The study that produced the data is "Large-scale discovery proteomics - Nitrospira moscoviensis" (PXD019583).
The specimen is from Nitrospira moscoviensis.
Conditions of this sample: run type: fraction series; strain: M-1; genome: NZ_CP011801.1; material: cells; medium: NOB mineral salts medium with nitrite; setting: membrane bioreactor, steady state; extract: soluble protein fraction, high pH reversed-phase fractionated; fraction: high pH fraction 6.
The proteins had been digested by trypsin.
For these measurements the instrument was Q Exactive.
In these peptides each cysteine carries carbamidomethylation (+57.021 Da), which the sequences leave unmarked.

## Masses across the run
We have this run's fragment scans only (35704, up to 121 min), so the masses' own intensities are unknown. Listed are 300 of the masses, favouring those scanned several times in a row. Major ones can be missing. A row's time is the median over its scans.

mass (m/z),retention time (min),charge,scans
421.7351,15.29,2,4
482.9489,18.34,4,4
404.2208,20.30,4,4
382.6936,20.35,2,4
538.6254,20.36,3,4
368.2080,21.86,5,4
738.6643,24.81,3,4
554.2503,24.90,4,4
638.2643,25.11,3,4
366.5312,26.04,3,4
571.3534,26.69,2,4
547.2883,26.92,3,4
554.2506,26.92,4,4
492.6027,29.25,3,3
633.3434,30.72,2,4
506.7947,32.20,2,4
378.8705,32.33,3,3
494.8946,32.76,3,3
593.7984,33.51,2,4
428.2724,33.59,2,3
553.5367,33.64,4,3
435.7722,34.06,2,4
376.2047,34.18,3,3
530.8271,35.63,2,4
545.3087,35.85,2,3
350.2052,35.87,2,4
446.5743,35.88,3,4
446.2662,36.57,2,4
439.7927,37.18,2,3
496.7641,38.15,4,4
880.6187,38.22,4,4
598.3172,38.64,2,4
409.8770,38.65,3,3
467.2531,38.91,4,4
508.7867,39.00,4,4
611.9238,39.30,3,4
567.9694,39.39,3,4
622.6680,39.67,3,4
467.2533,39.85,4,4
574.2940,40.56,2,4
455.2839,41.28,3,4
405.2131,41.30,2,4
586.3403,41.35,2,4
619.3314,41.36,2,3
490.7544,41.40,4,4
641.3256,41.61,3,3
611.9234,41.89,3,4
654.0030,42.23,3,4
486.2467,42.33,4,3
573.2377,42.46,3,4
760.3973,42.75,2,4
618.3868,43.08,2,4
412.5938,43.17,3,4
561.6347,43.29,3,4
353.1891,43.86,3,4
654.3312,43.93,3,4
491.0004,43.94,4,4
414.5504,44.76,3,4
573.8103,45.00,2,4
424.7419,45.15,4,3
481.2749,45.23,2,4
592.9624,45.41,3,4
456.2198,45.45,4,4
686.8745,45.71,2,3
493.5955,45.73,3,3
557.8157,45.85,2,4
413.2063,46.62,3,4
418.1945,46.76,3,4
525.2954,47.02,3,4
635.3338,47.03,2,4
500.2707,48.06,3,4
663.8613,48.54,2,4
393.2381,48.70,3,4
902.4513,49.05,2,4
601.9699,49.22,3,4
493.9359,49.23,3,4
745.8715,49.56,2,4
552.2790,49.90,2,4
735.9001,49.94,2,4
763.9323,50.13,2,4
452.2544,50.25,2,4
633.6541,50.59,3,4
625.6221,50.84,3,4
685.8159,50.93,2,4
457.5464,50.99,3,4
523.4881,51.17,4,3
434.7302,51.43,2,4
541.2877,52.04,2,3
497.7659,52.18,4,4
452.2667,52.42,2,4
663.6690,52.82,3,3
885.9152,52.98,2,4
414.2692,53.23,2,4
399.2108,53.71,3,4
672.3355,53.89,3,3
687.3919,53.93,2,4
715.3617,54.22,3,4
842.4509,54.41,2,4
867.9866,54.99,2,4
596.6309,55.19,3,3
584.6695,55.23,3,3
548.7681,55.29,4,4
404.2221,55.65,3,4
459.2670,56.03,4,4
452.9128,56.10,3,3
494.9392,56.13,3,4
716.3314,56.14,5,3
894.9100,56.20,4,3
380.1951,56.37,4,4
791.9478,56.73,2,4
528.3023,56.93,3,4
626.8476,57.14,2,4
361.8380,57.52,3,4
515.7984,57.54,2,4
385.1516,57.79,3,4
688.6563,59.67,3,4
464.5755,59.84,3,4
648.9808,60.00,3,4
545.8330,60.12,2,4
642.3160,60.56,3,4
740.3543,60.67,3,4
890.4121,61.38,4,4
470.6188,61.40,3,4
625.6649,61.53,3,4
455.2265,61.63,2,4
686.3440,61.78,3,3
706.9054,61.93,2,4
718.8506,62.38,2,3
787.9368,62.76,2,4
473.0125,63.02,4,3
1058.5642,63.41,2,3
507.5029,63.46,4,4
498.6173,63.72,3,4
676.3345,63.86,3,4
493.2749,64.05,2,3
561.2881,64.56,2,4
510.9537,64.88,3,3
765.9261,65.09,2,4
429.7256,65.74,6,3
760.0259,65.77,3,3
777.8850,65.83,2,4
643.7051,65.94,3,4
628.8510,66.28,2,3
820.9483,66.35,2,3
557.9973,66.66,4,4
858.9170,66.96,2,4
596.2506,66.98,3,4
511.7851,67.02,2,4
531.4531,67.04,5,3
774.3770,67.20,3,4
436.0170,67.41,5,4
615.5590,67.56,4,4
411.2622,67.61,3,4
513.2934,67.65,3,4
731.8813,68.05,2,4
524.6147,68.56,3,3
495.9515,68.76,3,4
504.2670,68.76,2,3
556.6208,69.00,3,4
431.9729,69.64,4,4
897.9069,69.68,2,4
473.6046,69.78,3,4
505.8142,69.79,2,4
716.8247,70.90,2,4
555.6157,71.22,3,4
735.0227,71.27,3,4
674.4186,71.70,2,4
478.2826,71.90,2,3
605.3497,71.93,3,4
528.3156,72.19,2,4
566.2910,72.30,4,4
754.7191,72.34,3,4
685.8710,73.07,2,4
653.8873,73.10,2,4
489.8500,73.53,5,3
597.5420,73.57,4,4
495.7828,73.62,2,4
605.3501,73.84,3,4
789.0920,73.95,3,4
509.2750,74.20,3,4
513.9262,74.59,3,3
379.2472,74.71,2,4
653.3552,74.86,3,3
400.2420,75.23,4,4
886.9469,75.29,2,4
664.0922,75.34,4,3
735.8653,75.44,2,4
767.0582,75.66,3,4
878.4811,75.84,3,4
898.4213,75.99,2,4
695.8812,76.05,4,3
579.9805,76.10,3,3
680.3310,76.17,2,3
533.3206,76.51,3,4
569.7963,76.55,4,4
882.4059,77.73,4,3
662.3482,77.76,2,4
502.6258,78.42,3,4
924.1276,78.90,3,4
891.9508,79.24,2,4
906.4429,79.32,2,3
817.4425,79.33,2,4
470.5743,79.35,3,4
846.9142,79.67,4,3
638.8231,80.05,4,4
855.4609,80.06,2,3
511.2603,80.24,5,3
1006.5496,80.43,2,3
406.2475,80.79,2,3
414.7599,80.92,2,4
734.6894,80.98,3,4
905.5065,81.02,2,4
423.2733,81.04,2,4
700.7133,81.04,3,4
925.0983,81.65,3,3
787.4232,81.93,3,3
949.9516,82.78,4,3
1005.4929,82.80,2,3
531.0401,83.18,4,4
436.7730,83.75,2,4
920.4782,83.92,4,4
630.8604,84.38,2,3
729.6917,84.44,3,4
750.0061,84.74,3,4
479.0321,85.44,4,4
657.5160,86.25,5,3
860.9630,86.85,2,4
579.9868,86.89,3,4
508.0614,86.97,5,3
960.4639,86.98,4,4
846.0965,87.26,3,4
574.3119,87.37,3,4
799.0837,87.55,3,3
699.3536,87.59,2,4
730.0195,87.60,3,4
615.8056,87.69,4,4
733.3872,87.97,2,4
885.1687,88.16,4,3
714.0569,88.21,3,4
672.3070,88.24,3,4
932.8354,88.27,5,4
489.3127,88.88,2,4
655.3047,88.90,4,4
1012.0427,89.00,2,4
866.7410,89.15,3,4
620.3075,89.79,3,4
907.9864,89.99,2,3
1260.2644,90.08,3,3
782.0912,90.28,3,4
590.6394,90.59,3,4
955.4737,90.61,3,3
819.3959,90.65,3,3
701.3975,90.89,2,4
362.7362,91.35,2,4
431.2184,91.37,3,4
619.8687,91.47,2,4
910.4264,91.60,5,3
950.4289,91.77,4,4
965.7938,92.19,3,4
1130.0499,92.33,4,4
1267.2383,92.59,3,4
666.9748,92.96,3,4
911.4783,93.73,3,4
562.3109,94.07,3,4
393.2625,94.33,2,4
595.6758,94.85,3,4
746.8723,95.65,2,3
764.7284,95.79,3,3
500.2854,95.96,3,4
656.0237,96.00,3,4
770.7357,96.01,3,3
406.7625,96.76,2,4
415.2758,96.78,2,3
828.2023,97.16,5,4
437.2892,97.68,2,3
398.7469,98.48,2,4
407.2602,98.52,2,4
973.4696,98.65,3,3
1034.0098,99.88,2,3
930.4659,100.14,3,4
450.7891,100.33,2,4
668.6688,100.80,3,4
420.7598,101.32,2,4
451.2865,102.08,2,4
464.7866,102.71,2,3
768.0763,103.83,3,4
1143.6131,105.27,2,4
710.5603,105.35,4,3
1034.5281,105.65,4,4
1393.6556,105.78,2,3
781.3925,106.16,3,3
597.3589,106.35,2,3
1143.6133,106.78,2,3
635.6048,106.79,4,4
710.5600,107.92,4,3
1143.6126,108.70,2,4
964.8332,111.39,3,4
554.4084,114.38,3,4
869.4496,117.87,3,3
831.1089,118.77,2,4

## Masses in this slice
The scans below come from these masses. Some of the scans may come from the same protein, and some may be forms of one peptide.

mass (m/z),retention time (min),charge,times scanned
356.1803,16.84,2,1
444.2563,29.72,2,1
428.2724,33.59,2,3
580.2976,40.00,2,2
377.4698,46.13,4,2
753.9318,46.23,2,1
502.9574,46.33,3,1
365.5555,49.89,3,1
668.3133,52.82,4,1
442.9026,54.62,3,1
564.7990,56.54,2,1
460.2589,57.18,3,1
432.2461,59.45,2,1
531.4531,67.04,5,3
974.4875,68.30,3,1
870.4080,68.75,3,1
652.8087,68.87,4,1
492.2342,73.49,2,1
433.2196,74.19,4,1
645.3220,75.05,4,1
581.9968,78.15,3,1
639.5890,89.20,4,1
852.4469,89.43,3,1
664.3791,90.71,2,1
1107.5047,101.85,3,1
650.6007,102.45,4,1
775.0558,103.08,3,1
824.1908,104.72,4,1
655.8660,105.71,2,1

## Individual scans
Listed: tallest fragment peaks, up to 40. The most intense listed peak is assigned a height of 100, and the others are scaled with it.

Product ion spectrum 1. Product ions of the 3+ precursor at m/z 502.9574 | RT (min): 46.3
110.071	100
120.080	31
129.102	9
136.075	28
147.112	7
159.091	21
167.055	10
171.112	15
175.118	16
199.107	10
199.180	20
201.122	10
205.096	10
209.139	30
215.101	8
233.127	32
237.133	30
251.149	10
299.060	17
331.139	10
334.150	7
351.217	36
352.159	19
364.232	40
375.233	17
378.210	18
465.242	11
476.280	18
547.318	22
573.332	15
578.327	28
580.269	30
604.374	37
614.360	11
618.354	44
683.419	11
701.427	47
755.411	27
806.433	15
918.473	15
Proposed peptide: IIHVDIDPTSIRK (confidence 0.90)
What each peak is:
| m/z | ion |
|---|---|
| 110.071 | H immonium |
| 129.102 | y1-H2O |
| 147.112 | y1 |
| 199.180 | a2 |
| 351.217 | y6(2+) |
| 352.159 | HVD internal |
| 364.232 | b3 |
| 465.242 | IHVD internal |
| 578.327 | b5 |
| 604.374 | y5 |
| 683.419 | y6-H2O |
| 701.427 | y6 |
| 806.433 | b7 |

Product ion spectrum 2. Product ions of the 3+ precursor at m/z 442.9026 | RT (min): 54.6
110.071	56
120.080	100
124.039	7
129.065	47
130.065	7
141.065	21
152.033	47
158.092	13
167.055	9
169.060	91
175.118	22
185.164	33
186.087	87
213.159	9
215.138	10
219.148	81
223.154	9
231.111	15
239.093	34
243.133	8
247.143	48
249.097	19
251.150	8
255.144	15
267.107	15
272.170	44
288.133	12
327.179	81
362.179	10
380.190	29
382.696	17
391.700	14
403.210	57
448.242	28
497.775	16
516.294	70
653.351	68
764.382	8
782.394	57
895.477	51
Proposed peptide: GQFVIEHIMPR (confidence 0.99)
What each peak is:
| m/z | ion |
|---|---|
| 110.071 | H immonium |
| 120.080 | F immonium |
| 158.092 | a2 |
| 169.060 | b2-NH3 |
| 175.118 | y1 |
| 185.164 | VI-CO internal |
| 186.087 | b2 |
| 213.159 | VI internal |
| 215.138 | IE-CO internal |
| 219.148 | FV-CO internal |
| 223.154 | HI-CO internal |
| 243.133 | IE internal |
| 247.143 | FV internal |
| 249.097 | EH-H2O internal |
| 251.150 | HI internal |
| 255.144 | y2-NH3 |
| 267.107 | EH internal |
| 272.170 | y2 |
| 327.179 | y5(2+) |
| 362.179 | IEH-H2O internal |
| 380.190 | IEH internal |
| 382.696 | y6-H2O(2+) |
| 391.700 | y6(2+) |
| 403.210 | y3 |
| 448.242 | y7(2+) |
| 497.775 | y8(2+) |
| 516.294 | y4 |
| 653.351 | y5 |
| 764.382 | y6-H2O |
| 782.394 | y6 |
| 895.477 | y7 |

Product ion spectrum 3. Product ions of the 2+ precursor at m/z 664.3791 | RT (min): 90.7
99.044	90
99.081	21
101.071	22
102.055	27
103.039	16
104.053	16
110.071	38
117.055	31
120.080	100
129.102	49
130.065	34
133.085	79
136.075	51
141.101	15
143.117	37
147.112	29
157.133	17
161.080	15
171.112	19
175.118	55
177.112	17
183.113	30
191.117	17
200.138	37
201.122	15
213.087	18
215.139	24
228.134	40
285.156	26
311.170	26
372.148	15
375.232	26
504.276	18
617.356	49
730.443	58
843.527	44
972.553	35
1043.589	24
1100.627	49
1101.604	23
Proposed peptide: LNGAEILLESLR (confidence 0.99)
What each peak is:
| m/z | ion |
|---|---|
| 102.055 | E immonium |
| 175.118 | y1 |
| 200.138 | a2 |
| 228.134 | b2 |
| 285.156 | b3 |
| 372.148 | NGAE internal |
| 375.232 | y3 |
| 504.276 | y4 |
| 617.356 | y5 |
| 730.443 | y6 |
| 843.527 | y7 |
| 1100.627 | y10 |

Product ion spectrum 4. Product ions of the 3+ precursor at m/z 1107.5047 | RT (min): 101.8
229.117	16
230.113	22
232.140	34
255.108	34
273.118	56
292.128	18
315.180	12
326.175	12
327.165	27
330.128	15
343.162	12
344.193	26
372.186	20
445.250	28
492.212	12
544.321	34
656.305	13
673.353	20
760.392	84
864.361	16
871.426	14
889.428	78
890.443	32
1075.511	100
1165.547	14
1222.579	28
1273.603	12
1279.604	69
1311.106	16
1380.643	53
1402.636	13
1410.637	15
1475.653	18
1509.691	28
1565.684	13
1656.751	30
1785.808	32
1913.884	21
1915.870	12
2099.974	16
Proposed peptide: GTNVEEAYQTQWKEFETGFWESEVNVGR (confidence 0.99)
What each peak is:
| m/z | ion |
|---|---|
| 229.117 | VE internal |
| 230.113 | QT internal |
| 232.140 | y2 |
| 255.108 | b3-H2O |
| 273.118 | b3 |
| 292.128 | YQ internal |
| 315.180 | WK internal |
| 330.128 | EEA internal |
| 343.162 | NVE internal |
| 344.193 | a4 |
| 372.186 | b4 |
| 445.250 | y4 |
| 544.321 | y5 |
| 673.353 | y6 |
| 760.392 | y7 |
| 864.361 | b8 |
| 871.426 | y8-H2O |
| 889.428 | y8 |
| 1075.511 | y9 |
| 1222.579 | y10 |
| 1279.604 | y11 |
| 1380.643 | y12 |
| 1410.637 | y23(2+) |
| 1509.691 | y13 |
| 1656.751 | y14 |
| 1785.808 | y15 |
| 1913.884 | y16 |
| 2099.974 | y17 |

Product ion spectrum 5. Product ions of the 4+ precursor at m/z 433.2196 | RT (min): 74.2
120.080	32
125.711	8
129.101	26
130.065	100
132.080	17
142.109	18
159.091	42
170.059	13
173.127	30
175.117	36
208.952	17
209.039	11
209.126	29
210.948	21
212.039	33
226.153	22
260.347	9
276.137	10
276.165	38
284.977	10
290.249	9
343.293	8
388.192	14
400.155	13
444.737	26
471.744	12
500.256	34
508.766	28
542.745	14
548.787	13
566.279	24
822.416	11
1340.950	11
Proposed peptide: KPWWDQIREWER at M+1 (confidence 0.99)
What each peak is:
| m/z | ion |
|---|---|
| 159.091 | W immonium |
| 175.117 | y1 |
| 209.126 | b2-NH3 |
| 226.153 | b2 |
| 388.192 | y5(2+) |
| 444.737 | y6(2+) |
| 500.256 | y7-NH3(2+) |
| 508.766 | y7(2+) |
| 566.279 | y8(2+) |

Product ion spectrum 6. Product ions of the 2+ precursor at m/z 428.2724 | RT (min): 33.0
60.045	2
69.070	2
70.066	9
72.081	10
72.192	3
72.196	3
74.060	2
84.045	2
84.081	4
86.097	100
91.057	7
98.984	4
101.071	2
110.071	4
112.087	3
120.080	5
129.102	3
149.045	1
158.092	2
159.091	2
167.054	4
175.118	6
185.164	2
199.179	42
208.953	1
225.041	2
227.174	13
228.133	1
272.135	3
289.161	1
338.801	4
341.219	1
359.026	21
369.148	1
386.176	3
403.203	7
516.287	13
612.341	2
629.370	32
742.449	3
Proposed peptide: IIILNNR (confidence 0.99)
What each peak is:
| m/z | ion |
|---|---|
| 86.097 | L/I immonium |
| 112.087 | R-NH3 immonium |
| 158.092 | y1-NH3 |
| 175.118 | y1 |
| 199.179 | a2 |
| 227.174 | b2 |
| 228.133 | LN internal |
| 272.135 | y2-NH3 |
| 289.161 | y2 |
| 341.219 | ILN internal |
| 386.176 | y3-NH3 |
| 403.203 | y3 |
| 516.287 | y4 |
| 612.341 | y5-NH3 |
| 629.370 | y5 |
| 742.449 | y6 |

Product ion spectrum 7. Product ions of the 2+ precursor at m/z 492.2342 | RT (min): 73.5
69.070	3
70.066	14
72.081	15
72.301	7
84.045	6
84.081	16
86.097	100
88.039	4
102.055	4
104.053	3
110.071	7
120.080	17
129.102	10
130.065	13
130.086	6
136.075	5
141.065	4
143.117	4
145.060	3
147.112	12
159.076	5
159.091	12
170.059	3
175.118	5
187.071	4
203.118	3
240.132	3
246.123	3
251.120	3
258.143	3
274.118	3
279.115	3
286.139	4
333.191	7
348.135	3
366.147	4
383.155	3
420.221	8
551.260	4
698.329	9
Proposed peptide: DGIFMSWK (confidence 0.99)
What each peak is:
| m/z | ion |
|---|---|
| 84.081 | K-NH3 immonium |
| 86.097 | L/I immonium |
| 88.039 | a1 |
| 104.053 | M immonium |
| 120.080 | F immonium |
| 129.102 | y1-H2O |
| 130.086 | y1-NH3 |
| 145.060 | a2 |
| 147.112 | y1 |
| 159.091 | W immonium |
| 246.123 | SW-CO internal |
| 251.120 | FM-CO internal |
| 258.143 | a3 |
| 274.118 | SW internal |
| 279.115 | FM internal |
| 286.139 | b3 |
| 333.191 | y2 |
| 348.135 | FMS-H2O internal |
| 366.147 | FMS internal |
| 420.221 | y3 |
| 551.260 | y4 |
| 698.329 | y5 |

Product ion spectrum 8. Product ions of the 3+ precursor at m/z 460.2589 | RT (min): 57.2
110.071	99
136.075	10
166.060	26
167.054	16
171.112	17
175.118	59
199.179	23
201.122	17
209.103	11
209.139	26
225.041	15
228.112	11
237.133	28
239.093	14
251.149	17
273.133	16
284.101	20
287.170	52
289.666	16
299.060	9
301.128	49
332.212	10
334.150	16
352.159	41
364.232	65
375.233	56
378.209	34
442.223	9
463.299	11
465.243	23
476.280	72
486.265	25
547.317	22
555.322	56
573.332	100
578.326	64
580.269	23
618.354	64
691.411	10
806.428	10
Relative to scan 1, the neutral mass is about 128.10 Da lighter. Shared peaks include scan 1's b3, b5 and b7. Moved by the same mass, divided by the ion's charge: scan 1's y5 to 476.280 (y4 here), y6 to 573.332 (y5 here), y6(2+) to 287.170 (y5(2+) here).
Proposed peptide: IIHVDIDPTSIR (confidence 0.99)
What each peak is:
| m/z | ion |
|---|---|
| 110.071 | H immonium |
| 175.118 | y1 |
| 199.179 | a2 |
| 201.122 | SI internal |
| 209.139 | HV-CO internal |
| 237.133 | HV internal |
| 251.149 | IH internal |
| 287.170 | y5(2+) |
| 289.666 | b5(2+) |
| 352.159 | HVD internal |
| 364.232 | b3 |
| 375.233 | y3 |
| 463.299 | b4 |
| 465.243 | IHVD internal |
| 476.280 | y4 |
| 555.322 | y5-H2O |
| 573.332 | y5 |
| 578.326 | b5 |
| 691.411 | b6 |
| 806.428 | b7 |

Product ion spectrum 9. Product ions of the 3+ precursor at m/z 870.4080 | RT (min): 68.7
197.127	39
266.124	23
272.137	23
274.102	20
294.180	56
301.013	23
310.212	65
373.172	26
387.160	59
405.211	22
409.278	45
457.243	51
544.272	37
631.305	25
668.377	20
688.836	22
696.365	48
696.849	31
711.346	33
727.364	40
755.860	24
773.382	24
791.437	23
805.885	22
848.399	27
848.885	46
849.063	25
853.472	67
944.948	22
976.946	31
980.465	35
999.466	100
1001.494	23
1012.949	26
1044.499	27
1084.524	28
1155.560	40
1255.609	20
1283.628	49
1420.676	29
Proposed peptide: DRDPIVSTDVGQHQM[Oxidation]WAAQYFK at M+1 (confidence 0.95)
What each peak is:
| m/z | ion |
|---|---|
| 266.124 | QH internal |
| 272.137 | b2 |
| 294.180 | y2 |
| 310.212 | PIV internal |
| 373.172 | TDVG internal |
| 387.160 | b3 |
| 457.243 | y3 |
| 696.365 | b6 |
| 727.364 | y6 |
| 755.860 | y12(2+) |
| 848.399 | b15(2+) |
| 976.946 | b17(2+) |
| 999.466 | b9 |
| 1155.560 | b11 |
| 1283.628 | b12 |
| 1420.676 | b13 |

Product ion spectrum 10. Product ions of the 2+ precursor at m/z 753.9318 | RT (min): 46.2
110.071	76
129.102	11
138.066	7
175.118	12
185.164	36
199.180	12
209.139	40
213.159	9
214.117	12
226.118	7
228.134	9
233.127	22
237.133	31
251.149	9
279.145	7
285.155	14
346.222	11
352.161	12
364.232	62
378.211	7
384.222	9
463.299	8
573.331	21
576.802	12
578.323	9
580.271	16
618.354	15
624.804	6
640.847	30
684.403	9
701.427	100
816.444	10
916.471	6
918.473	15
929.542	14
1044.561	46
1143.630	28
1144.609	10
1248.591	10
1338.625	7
The same neutral mass as scan 1, at another charge and at about the same time. Shared peaks include that scan's b3, b5 and y6.
Proposed peptide: IIHVDIDPTSIRK (confidence 0.99)
What each peak is:
| m/z | ion |
|---|---|
| 110.071 | H immonium |
| 129.102 | y1-H2O |
| 199.180 | a2 |
| 209.139 | HV-CO internal |
| 237.133 | HV internal |
| 251.149 | IH internal |
| 346.222 | b3-H2O |
| 352.161 | HVD internal |
| 364.232 | b3 |
| 463.299 | b4 |
| 578.323 | b5 |
| 640.847 | y11(2+) |
| 684.403 | y6-NH3 |
| 701.427 | y6 |
| 816.444 | y7 |
| 929.542 | y8 |
| 1044.561 | y9 |
| 1143.630 | y10 |

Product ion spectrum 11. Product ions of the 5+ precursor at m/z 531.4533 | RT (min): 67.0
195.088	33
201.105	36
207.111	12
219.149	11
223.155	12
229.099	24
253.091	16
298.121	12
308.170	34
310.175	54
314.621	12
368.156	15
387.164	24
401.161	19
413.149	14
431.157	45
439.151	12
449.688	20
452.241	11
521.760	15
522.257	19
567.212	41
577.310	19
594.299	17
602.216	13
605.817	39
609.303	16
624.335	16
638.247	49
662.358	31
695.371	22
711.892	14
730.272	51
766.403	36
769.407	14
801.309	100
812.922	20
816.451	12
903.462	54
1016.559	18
Proposed peptide: YADHDAGAPMSDVLGHIHAASQVYK (confidence 0.99)
What each peak is:
| m/z | ion |
|---|---|
| 195.088 | GH internal |
| 201.105 | PM-CO internal |
| 207.111 | a2 |
| 229.099 | PM internal |
| 253.091 | DH internal |
| 308.170 | LGH internal |
| 310.175 | y2 |
| 401.161 | b8(2+) |
| 431.157 | PMSD internal |
| 449.688 | b9(2+) |
| 452.241 | y8(2+) |
| 577.310 | y10(2+) |
| 602.216 | b5 |
| 605.817 | y11(2+) |
| 624.335 | y5 |
| 662.358 | y12(2+) |
| 695.371 | y6 |
| 711.892 | y13(2+) |
| 730.272 | b7 |
| 766.403 | y7 |
| 769.407 | y14(2+) |
| 801.309 | b8 |
| 812.922 | y15(2+) |
| 903.462 | y8 |
| 1016.559 | y9 |

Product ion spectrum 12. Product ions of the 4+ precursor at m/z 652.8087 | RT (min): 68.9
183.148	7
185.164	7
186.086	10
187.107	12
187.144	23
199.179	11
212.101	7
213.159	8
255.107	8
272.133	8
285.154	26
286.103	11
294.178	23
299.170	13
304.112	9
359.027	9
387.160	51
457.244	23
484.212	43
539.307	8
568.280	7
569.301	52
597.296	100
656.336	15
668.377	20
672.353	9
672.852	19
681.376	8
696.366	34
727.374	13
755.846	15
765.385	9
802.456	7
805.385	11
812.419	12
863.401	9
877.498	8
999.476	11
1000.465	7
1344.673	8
Proposed peptide: DRDPIVSTDVGQHQM[Oxidation]WAAQYFK (confidence 0.99)
What each peak is:
| m/z | ion |
|---|---|
| 185.164 | IV-CO internal |
| 186.086 | GQ internal |
| 187.107 | VS internal |
| 213.159 | IV internal |
| 255.107 | b2-NH3 |
| 272.133 | b2 |
| 285.154 | VGQ internal |
| 286.103 | STD-H2O internal |
| 294.178 | y2 |
| 304.112 | STD internal |
| 387.160 | b3 |
| 457.244 | y3 |
| 484.212 | b4 |
| 568.280 | y4-NH3 |
| 569.301 | a5 |
| 597.296 | b5 |
| 656.336 | y5 |
| 696.366 | b6 |
| 727.374 | y6 |
| 755.846 | y12(2+) |
| 765.385 | b7-H2O |
| 805.385 | y13(2+) |
| 999.476 | b9 |

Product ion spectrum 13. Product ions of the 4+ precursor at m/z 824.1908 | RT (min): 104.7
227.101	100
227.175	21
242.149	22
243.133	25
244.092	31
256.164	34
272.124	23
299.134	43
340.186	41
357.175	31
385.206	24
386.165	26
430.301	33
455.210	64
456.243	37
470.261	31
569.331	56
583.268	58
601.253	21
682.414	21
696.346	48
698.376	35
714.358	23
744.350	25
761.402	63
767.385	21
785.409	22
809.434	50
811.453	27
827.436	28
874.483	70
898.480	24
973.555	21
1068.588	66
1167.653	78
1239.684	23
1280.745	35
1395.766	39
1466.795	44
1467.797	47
Proposed peptide: ALAEALLEKEVLDAPEIDQILLQSSSQTVPA at M+2 (confidence 0.80)
What each peak is:
| m/z | ion |
|---|---|
| 256.164 | b3 |
| 272.124 | AEA internal |
| 340.186 | PEI internal |
| 357.175 | IDQ internal |
| 385.206 | b4 |
| 455.210 | PEID internal |
| 456.243 | b5 |
| 470.261 | IDQI internal |
| 569.331 | b6 |
| 583.268 | PEIDQ internal |
| 682.414 | b7 |
| 811.453 | b8 |
| 1068.588 | b10 |
| 1167.653 | b11 |
| 1280.745 | b12 |
| 1395.766 | b13 |
| 1466.795 | b14 |
| 1467.797 | b14 13C |

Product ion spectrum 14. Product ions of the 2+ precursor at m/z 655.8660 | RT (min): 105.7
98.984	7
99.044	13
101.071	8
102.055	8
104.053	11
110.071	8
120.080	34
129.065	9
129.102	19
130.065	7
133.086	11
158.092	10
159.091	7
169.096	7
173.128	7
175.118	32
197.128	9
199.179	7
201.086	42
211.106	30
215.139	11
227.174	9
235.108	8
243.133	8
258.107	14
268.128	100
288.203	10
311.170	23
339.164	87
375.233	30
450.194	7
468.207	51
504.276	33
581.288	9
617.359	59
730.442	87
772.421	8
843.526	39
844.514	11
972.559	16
Relative to scan 3, the neutral mass is about 17.03 Da lighter. Shared peaks include scan 3's y1, y3, y4, y5, y6 and y7. Shifted by that mass: scan 3's b2 to 211.106, b3 to 268.128.
Proposed peptide: LN[Ammonia-loss]GAEILLESLR (confidence 0.75)
What each peak is:
| m/z | ion |
|---|---|
| 101.071 | GA-CO internal |
| 102.055 | E immonium |
| 129.065 | GA internal |
| 158.092 | y1-NH3 |
| 175.118 | y1 |
| 199.179 | IL-CO internal |
| 201.086 | AE internal |
| 211.106 | b2 |
| 215.139 | EI-CO internal |
| 227.174 | IL internal |
| 243.133 | EI internal |
| 258.107 | GAE internal |
| 268.128 | b3 |
| 288.203 | y2 |
| 311.170 | a4 |
| 339.164 | b4 |
| 375.233 | y3 |
| 450.194 | b5-H2O |
| 468.207 | b5 |
| 504.276 | y4 |
| 581.288 | b6 |
| 617.359 | y5 |
| 730.442 | y6 |
| 843.526 | y7 |
| 972.559 | y8 |

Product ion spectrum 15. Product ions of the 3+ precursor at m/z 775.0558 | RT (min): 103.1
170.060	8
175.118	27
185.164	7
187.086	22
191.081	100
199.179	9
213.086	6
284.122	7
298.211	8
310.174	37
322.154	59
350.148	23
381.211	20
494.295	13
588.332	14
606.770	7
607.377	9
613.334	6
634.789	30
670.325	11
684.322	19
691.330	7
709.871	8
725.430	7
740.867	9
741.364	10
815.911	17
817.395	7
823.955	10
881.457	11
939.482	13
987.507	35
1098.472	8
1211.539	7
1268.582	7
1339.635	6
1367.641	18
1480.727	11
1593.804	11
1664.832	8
Proposed peptide: YWPDDNELREELGVLLAYK (confidence 0.90)
What each peak is:
| m/z | ion |
|---|---|
| 298.211 | LLA internal |
| 310.174 | y2 |
| 322.154 | a2 |
| 350.148 | b2 |
| 381.211 | y3 |
| 494.295 | y4 |
| 607.377 | y5 |
| 823.955 | y14(2+) |
| 987.507 | y17(2+) |

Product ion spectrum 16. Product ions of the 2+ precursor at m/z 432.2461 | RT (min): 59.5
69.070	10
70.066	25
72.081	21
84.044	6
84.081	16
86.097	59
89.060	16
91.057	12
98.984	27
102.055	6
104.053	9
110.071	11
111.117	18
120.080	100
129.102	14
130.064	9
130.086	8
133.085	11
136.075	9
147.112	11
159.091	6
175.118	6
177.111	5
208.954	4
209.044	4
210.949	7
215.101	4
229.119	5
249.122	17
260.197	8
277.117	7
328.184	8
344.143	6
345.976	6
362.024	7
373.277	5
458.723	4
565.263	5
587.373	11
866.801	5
Proposed peptide: FEVDLLK (confidence 0.95)
What each peak is:
| m/z | ion |
|---|---|
| 72.081 | V immonium |
| 84.044 | E-H2O immonium |
| 84.081 | K-NH3 immonium |
| 86.097 | L/I immonium |
| 102.055 | E immonium |
| 120.080 | F immonium |
| 129.102 | y1-H2O |
| 130.086 | y1-NH3 |
| 147.112 | y1 |
| 215.101 | VD internal |
| 229.119 | EV internal |
| 249.122 | a2 |
| 260.197 | y2 |
| 277.117 | b2 |
| 328.184 | VDL internal |
| 344.143 | EVD internal |
| 373.277 | y3 |
| 587.373 | y5 |

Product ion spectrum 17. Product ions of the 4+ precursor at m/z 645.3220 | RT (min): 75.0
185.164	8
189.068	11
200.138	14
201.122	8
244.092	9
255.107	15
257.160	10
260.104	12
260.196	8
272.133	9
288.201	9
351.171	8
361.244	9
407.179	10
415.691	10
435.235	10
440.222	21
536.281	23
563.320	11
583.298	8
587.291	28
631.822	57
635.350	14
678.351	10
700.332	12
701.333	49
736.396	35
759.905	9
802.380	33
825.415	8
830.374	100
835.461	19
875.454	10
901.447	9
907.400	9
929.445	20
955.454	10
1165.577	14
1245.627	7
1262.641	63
Proposed peptide: DRPAFNEVMGAKPPINYDAMTLK (confidence 0.99)
What each peak is:
| m/z | ion |
|---|---|
| 189.068 | MG internal |
| 200.138 | AK internal |
| 244.092 | NE internal |
| 255.107 | b2-NH3 |
| 257.160 | GAK internal |
| 260.104 | MGA internal |
| 260.196 | y2 |
| 272.133 | b2 |
| 351.171 | b6(2+) |
| 361.244 | y3 |
| 407.179 | b7-NH3(2+) |
| 415.691 | b7(2+) |
| 440.222 | b4 |
| 563.320 | y5 |
| 583.298 | y10(2+) |
| 587.291 | b5 |
| 631.822 | y11(2+) |
| 678.351 | y6 |
| 700.332 | PPINYD internal |
| 701.333 | b6 |
| 759.905 | y14(2+) |
| 802.380 | a7 |
| 825.415 | y15(2+) |
| 830.374 | b7 |
| 901.447 | a8 |
| 929.445 | b8 |
| 955.454 | y8 |
| 1165.577 | y10 |
| 1245.627 | y11-NH3 |
| 1262.641 | y11 |

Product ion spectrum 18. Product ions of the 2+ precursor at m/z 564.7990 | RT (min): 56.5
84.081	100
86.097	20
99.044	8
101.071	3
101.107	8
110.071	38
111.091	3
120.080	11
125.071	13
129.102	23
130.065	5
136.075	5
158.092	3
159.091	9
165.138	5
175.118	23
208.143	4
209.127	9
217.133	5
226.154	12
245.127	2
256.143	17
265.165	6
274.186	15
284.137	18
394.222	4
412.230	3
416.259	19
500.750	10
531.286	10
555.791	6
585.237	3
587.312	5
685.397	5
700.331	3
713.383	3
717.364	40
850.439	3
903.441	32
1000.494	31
Proposed peptide: KPWWDQIR (confidence 0.99)
What each peak is:
| m/z | ion |
|---|---|
| 84.081 | K-NH3 immonium |
| 86.097 | L/I immonium |
| 101.071 | Q immonium |
| 101.107 | a1 |
| 158.092 | y1-NH3 |
| 159.091 | W immonium |
| 175.118 | y1 |
| 208.143 | b2-H2O |
| 209.127 | b2-NH3 |
| 226.154 | b2 |
| 256.143 | PW-CO internal |
| 284.137 | PW internal |
| 394.222 | b3-H2O |
| 412.230 | b3 |
| 416.259 | y3 |
| 500.750 | y7(2+) |
| 531.286 | y4 |
| 555.791 | parent-H2O(2+) |
| 700.331 | y5-NH3 |
| 717.364 | y5 |
| 903.441 | y6 |
| 1000.494 | y7 |

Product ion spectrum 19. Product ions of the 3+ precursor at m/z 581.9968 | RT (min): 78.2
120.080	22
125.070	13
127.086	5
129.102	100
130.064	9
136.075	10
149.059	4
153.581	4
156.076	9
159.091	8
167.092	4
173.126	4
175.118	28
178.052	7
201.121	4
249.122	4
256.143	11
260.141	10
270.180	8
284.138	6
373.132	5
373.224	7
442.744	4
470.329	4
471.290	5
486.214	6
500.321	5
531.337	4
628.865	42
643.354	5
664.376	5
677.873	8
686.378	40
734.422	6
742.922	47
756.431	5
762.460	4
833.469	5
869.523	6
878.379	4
Proposed peptide: MKLN[Deamidated]GAEILLESLRR (confidence 0.90)
What each peak is:
| m/z | ion |
|---|---|
| 173.126 | SL-CO internal |
| 175.118 | y1 |
| 201.121 | SL internal |
| 260.141 | b2 |
| 373.132 | N[Deamidated]GAE internal |
| 373.224 | b3 |
| 500.321 | y8(2+) |
| 531.337 | y4 |
| 628.865 | y11(2+) |
| 643.354 | y5-NH3 |
| 677.873 | y12-NH3(2+) |
| 686.378 | y12(2+) |
| 742.922 | y13(2+) |
| 756.431 | y6-NH3 |
| 869.523 | y7-NH3 |

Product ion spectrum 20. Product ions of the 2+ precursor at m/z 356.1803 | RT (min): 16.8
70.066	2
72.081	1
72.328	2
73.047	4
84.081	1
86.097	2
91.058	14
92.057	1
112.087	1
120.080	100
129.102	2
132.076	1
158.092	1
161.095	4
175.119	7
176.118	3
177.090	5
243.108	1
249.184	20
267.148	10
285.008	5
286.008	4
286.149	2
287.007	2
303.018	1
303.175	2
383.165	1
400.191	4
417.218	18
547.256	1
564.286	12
Proposed peptide: not identified

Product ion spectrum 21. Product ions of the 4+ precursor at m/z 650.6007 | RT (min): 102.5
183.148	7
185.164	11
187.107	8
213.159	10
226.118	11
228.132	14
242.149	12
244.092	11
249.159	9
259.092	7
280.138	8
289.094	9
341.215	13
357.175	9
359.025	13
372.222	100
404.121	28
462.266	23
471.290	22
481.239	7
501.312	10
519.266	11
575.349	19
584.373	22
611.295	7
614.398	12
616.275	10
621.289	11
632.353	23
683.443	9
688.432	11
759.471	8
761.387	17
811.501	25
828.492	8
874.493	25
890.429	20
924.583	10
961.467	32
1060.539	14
Proposed peptide: AAHPAAIEEAVCGADLVIGAVLVPGAK (confidence 0.99)
What each peak is:
| m/z | ion |
|---|---|
| 185.164 | LV-CO internal |
| 213.159 | LV internal |
| 226.118 | PGA internal |
| 228.132 | GAV internal |
| 242.149 | IGA internal |
| 244.092 | GAD internal |
| 259.092 | EE internal |
| 280.138 | b3 |
| 289.094 | CGA internal |
| 341.215 | VIGA internal |
| 357.175 | GADL internal |
| 372.222 | y4 |
| 404.121 | CGAD internal |
| 471.290 | y5 |
| 481.239 | b10(2+) |
| 519.266 | b6 |
| 584.373 | y6 |
| 632.353 | b7 |
| 683.443 | y7 |
| 761.387 | b8 |
| 811.501 | y9 |
| 890.429 | b9 |
| 924.583 | y10 |
| 961.467 | b10 |
| 1060.539 | b11 |
Probable second peptide in the scan: QTEYVLQDVDALLTSVR (3+), giving y4 462.266, y5 575.349, b5 621.289, y6 688.432, y7 759.471, y8 874.493

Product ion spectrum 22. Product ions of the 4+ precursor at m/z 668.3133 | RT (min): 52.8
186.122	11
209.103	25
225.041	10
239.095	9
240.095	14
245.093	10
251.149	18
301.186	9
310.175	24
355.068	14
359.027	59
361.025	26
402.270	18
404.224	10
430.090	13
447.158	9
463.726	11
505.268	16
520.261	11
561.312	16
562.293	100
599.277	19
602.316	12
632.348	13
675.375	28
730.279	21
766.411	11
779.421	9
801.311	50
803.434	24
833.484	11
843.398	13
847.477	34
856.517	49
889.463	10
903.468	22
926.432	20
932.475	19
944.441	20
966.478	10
Proposed peptide: YADHDAGAPM[Oxidation]SDVLGHIHAASQVYK at M+1 (confidence 0.60)
What each peak is:
| m/z | ion |
|---|---|
| 310.175 | y2 |
| 730.279 | b7 |
| 766.411 | y7 |
| 801.311 | b8 |
| 903.468 | y8 |

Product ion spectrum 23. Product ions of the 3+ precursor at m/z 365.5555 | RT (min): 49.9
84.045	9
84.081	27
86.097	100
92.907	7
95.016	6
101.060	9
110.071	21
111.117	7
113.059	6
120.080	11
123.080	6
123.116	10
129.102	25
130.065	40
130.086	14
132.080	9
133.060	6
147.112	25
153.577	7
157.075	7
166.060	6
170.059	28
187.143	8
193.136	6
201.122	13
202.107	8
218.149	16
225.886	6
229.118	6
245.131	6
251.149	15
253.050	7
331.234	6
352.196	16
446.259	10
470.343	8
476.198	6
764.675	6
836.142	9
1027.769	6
Proposed peptide: TLHLALDLAK (confidence 0.99)
What each peak is:
| m/z | ion |
|---|---|
| 84.081 | K-NH3 immonium |
| 86.097 | L/I immonium |
| 110.071 | H immonium |
| 129.102 | y1-H2O |
| 130.086 | y1-NH3 |
| 147.112 | y1 |
| 187.143 | a2 |
| 201.122 | y2-NH3 |
| 218.149 | y2 |
| 229.118 | LD internal |
| 251.149 | LH internal |
| 331.234 | y3 |
| 352.196 | b3 |
| 446.259 | y4 |

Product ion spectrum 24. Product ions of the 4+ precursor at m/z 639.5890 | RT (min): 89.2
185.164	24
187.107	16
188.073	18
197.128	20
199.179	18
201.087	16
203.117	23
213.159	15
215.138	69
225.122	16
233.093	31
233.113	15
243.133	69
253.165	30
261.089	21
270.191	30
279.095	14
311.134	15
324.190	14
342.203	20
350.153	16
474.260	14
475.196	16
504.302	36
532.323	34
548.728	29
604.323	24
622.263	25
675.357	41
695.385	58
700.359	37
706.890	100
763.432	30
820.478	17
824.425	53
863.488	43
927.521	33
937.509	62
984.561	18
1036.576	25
Proposed peptide: MEQAEIQSLLPHRYPFLLVDR (confidence 0.90)
What each peak is:
| m/z | ion |
|---|---|
| 233.093 | a2 |
| 261.089 | b2 |
| 504.302 | LPHR internal |
| 706.890 | y11(2+) |
| 763.432 | y12(2+) |
| 863.488 | y14(2+) |
| 927.521 | y15(2+) |

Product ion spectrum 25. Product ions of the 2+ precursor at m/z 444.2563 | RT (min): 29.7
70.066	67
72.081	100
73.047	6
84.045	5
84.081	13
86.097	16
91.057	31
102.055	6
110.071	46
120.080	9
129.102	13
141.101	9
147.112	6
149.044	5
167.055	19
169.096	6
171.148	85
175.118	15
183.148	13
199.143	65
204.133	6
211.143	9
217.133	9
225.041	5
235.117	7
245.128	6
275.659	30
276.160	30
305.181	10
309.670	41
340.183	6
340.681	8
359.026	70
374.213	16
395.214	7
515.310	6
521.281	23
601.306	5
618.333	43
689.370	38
Proposed peptide: VVAPFAQR (confidence 0.99)
What each peak is:
| m/z | ion |
|---|---|
| 70.066 | P immonium |
| 72.081 | V immonium |
| 84.045 | Q-NH3 immonium |
| 120.080 | F immonium |
| 141.101 | AP-CO internal |
| 169.096 | AP internal |
| 171.148 | a2 |
| 175.118 | y1 |
| 199.143 | b2 |
| 217.133 | PF-CO internal |
| 245.128 | PF internal |
| 309.670 | y5(2+) |
| 374.213 | y3 |
| 521.281 | y4 |
| 601.306 | y5-NH3 |
| 618.333 | y5 |
| 689.370 | y6 |

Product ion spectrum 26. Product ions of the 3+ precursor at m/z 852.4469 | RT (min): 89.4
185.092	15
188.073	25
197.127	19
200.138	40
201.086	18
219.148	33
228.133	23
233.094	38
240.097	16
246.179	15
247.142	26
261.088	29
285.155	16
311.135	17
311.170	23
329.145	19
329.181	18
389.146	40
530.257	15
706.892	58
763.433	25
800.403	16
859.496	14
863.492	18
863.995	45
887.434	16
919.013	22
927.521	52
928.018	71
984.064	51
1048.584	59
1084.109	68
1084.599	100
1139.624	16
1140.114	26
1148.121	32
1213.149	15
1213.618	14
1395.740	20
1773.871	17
The same neutral mass as scan 24, at another charge and at about the same time. Shared peaks include scan 24's b2, y11(2+), y12(2+), y14(2+) and y15(2+).
Proposed peptide: MEQAEIQSLLPHRYPFLLVDR (confidence 0.90)
What each peak is:
| m/z | ion |
|---|---|
| 201.086 | AE internal |
| 233.094 | a2 |
| 261.088 | b2 |
| 311.135 | EQA-H2O internal |
| 311.170 | IQS-H2O internal |
| 329.145 | EQA internal |
| 329.181 | IQS internal |
| 389.146 | b3 |
| 706.892 | y11(2+) |
| 763.433 | y12(2+) |
| 859.496 | y7 |
| 863.492 | y14(2+) |
| 919.013 | y15-NH3(2+) |
| 927.521 | y15(2+) |
| 928.018 | y15(2+) 13C |
| 984.064 | y16(2+) |
| 1048.584 | y17(2+) |
| 1084.109 | y18(2+) |
| 1139.624 | y19-NH3(2+) |
| 1148.121 | y19(2+) |
| 1395.740 | y11-NH3 |

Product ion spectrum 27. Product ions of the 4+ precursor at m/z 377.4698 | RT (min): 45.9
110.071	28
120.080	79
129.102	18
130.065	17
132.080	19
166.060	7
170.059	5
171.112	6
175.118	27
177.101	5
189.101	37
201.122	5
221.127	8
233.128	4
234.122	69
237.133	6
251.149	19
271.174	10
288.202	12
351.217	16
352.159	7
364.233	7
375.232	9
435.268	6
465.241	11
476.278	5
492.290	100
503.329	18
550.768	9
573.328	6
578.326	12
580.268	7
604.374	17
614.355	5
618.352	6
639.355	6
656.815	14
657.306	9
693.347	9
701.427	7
Same neutral mass as scan 1, at another charge and at about the same time. Recurring here: that scan's b3, b5, y5, y6 and y6(2+).
Proposed peptide: IIHVDIDPTSIRK (confidence 0.90)
What each peak is:
| m/z | ion |
|---|---|
| 110.071 | H immonium |
| 129.102 | y1-H2O |
| 351.217 | y6(2+) |
| 364.233 | b3 |
| 503.329 | y4 |
| 578.326 | b5 |
| 604.374 | y5 |
| 701.427 | y6 |

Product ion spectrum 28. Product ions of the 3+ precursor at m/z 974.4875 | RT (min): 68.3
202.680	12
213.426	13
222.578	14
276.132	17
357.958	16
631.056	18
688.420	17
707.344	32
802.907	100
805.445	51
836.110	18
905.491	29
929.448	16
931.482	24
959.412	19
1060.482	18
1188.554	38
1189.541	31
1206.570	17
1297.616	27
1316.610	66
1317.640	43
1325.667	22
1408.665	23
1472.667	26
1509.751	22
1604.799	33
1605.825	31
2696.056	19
Proposed peptide: DRPAFNEVMGAKPPINYDAMTLKGER at M+1 (confidence 0.90)
What each peak is:
| m/z | ion |
|---|---|
| 707.344 | b13(2+) |
| 802.907 | y14(2+) |
| 905.491 | y8 |
| 929.448 | b8 |
| 1060.482 | b9 |
| 1188.554 | b11 |
| 1297.616 | y11 |
| 1604.799 | y14 |
| 1605.825 | b15-H2O |

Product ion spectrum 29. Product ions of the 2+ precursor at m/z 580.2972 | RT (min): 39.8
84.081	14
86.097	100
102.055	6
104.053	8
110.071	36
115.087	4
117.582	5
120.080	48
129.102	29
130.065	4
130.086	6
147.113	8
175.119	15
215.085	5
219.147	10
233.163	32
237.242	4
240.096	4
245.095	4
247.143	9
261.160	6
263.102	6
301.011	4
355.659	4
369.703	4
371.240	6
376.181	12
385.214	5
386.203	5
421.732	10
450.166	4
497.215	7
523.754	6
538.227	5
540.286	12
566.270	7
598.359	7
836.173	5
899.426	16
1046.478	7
Proposed peptide: IFDMLHQQK (confidence 0.99)
What each peak is:
| m/z | ion |
|---|---|
| 84.081 | K-NH3 immonium |
| 86.097 | L/I immonium |
| 104.053 | M immonium |
| 110.071 | H immonium |
| 120.080 | F immonium |
| 129.102 | y1-H2O |
| 130.086 | y1-NH3 |
| 147.113 | y1 |
| 233.163 | a2 |
| 261.160 | b2 |
| 263.102 | FD internal |
| 376.181 | b3 |
| 385.214 | y3-H2O |
| 386.203 | y3-NH3 |
| 497.215 | DMLH internal |
| 523.754 | y8(2+) |
| 540.286 | y4 |
| 899.426 | y7 |

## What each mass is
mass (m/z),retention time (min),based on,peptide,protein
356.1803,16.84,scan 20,unknown,-
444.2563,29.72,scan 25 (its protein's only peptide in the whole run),VVAPFAQR,murG (rests on one peptide)
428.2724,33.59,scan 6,IIILNNR,ilvI
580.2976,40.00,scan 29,IFDMLHQQK,ilvI
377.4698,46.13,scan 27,IIHVDIDPTSIRK,ilvI
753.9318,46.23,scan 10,IIHVDIDPTSIRK,ilvI
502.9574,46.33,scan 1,IIHVDIDPTSIRK,ilvI
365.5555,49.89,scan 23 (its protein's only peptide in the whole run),TLHLALDLAK,mmgB (rests on one peptide)
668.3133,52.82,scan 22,YADHDAGAPM[Oxidation]SDVLGHIHAASQVYK at M+1 (uncertain),"DUF262 domain-containing protein (A0A0K2GFJ8), if the peptide is right"
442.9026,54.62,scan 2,GQFVIEHIMPR,DUF262 domain-containing protein (A0A0K2GFJ8)
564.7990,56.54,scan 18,KPWWDQIR,ilvI
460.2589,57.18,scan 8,IIHVDIDPTSIR,ilvI
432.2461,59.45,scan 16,FEVDLLK,fabZ
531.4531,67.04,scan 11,YADHDAGAPMSDVLGHIHAASQVYK,DUF262 domain-containing protein (A0A0K2GFJ8)
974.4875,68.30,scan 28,DRPAFNEVMGAKPPINYDAMTLKGER at M+1,DUF262 domain-containing protein (A0A0K2GFJ8)
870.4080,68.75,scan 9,DRDPIVSTDVGQHQM[Oxidation]WAAQYFK at M+1,ilvI
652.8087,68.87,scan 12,DRDPIVSTDVGQHQM[Oxidation]WAAQYFK,ilvI
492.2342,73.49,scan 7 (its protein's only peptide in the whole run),DGIFMSWK,Lipoprotein (A0A0K2G9E7) (rests on one peptide)
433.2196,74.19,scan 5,KPWWDQIREWER at M+1,ilvI
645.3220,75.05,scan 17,DRPAFNEVMGAKPPINYDAMTLK,DUF262 domain-containing protein (A0A0K2GFJ8)
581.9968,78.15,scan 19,MKLN[Deamidated]GAEILLESLRR,ilvI
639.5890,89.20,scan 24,MEQAEIQSLLPHRYPFLLVDR,fabZ
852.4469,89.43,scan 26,MEQAEIQSLLPHRYPFLLVDR,fabZ
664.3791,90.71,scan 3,LNGAEILLESLR,ilvI
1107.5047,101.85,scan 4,GTNVEEAYQTQWKEFETGFWESEVNVGR,DUF262 domain-containing protein (A0A0K2GFJ8)
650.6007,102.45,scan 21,AAHPAAIEEAVCGADLVIGAVLVPGAK,ald
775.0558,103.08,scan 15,YWPDDNELREELGVLLAYK,DUF262 domain-containing protein (A0A0K2GFJ8)
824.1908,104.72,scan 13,ALAEALLEKEVLDAPEIDQILLQSSSQTVPA at M+2 (uncertain),"ftsH, if the peptide is right"
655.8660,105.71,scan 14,LN[Ammonia-loss]GAEILLESLR (uncertain),"ilvI, if the peptide is right"

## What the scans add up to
- Scans 1, 3, 5, 6, 8, 9, 10, 12, 18, 19, 27 and 29: 9 peptides of Acetolactate synthase (ilvI, A0A0K2G8J7). These scans cover residues 1-15, 32-40, 297-309, 345-356, 385-406 and 469-475 of its 591 residues. Scan 14 may belong here too.
- Scans 2, 4, 11, 15, 17 and 28: 6 peptides of DUF262 domain-containing protein (NITMOv2_3340, A0A0K2GFJ8). These scans cover residues 141-166, 250-277, 311-335, 446-464 and 500-510 of its 731 residues. Scan 22 may belong here too.
- Scans 16, 24 and 26: 2 peptides of 3-hydroxyacyl-[acyl-carrier-protein] dehydratase FabZ (fabZ, A0A0K2GGH0). These scans cover residues 1-21 and 105-111 of its 144 residues.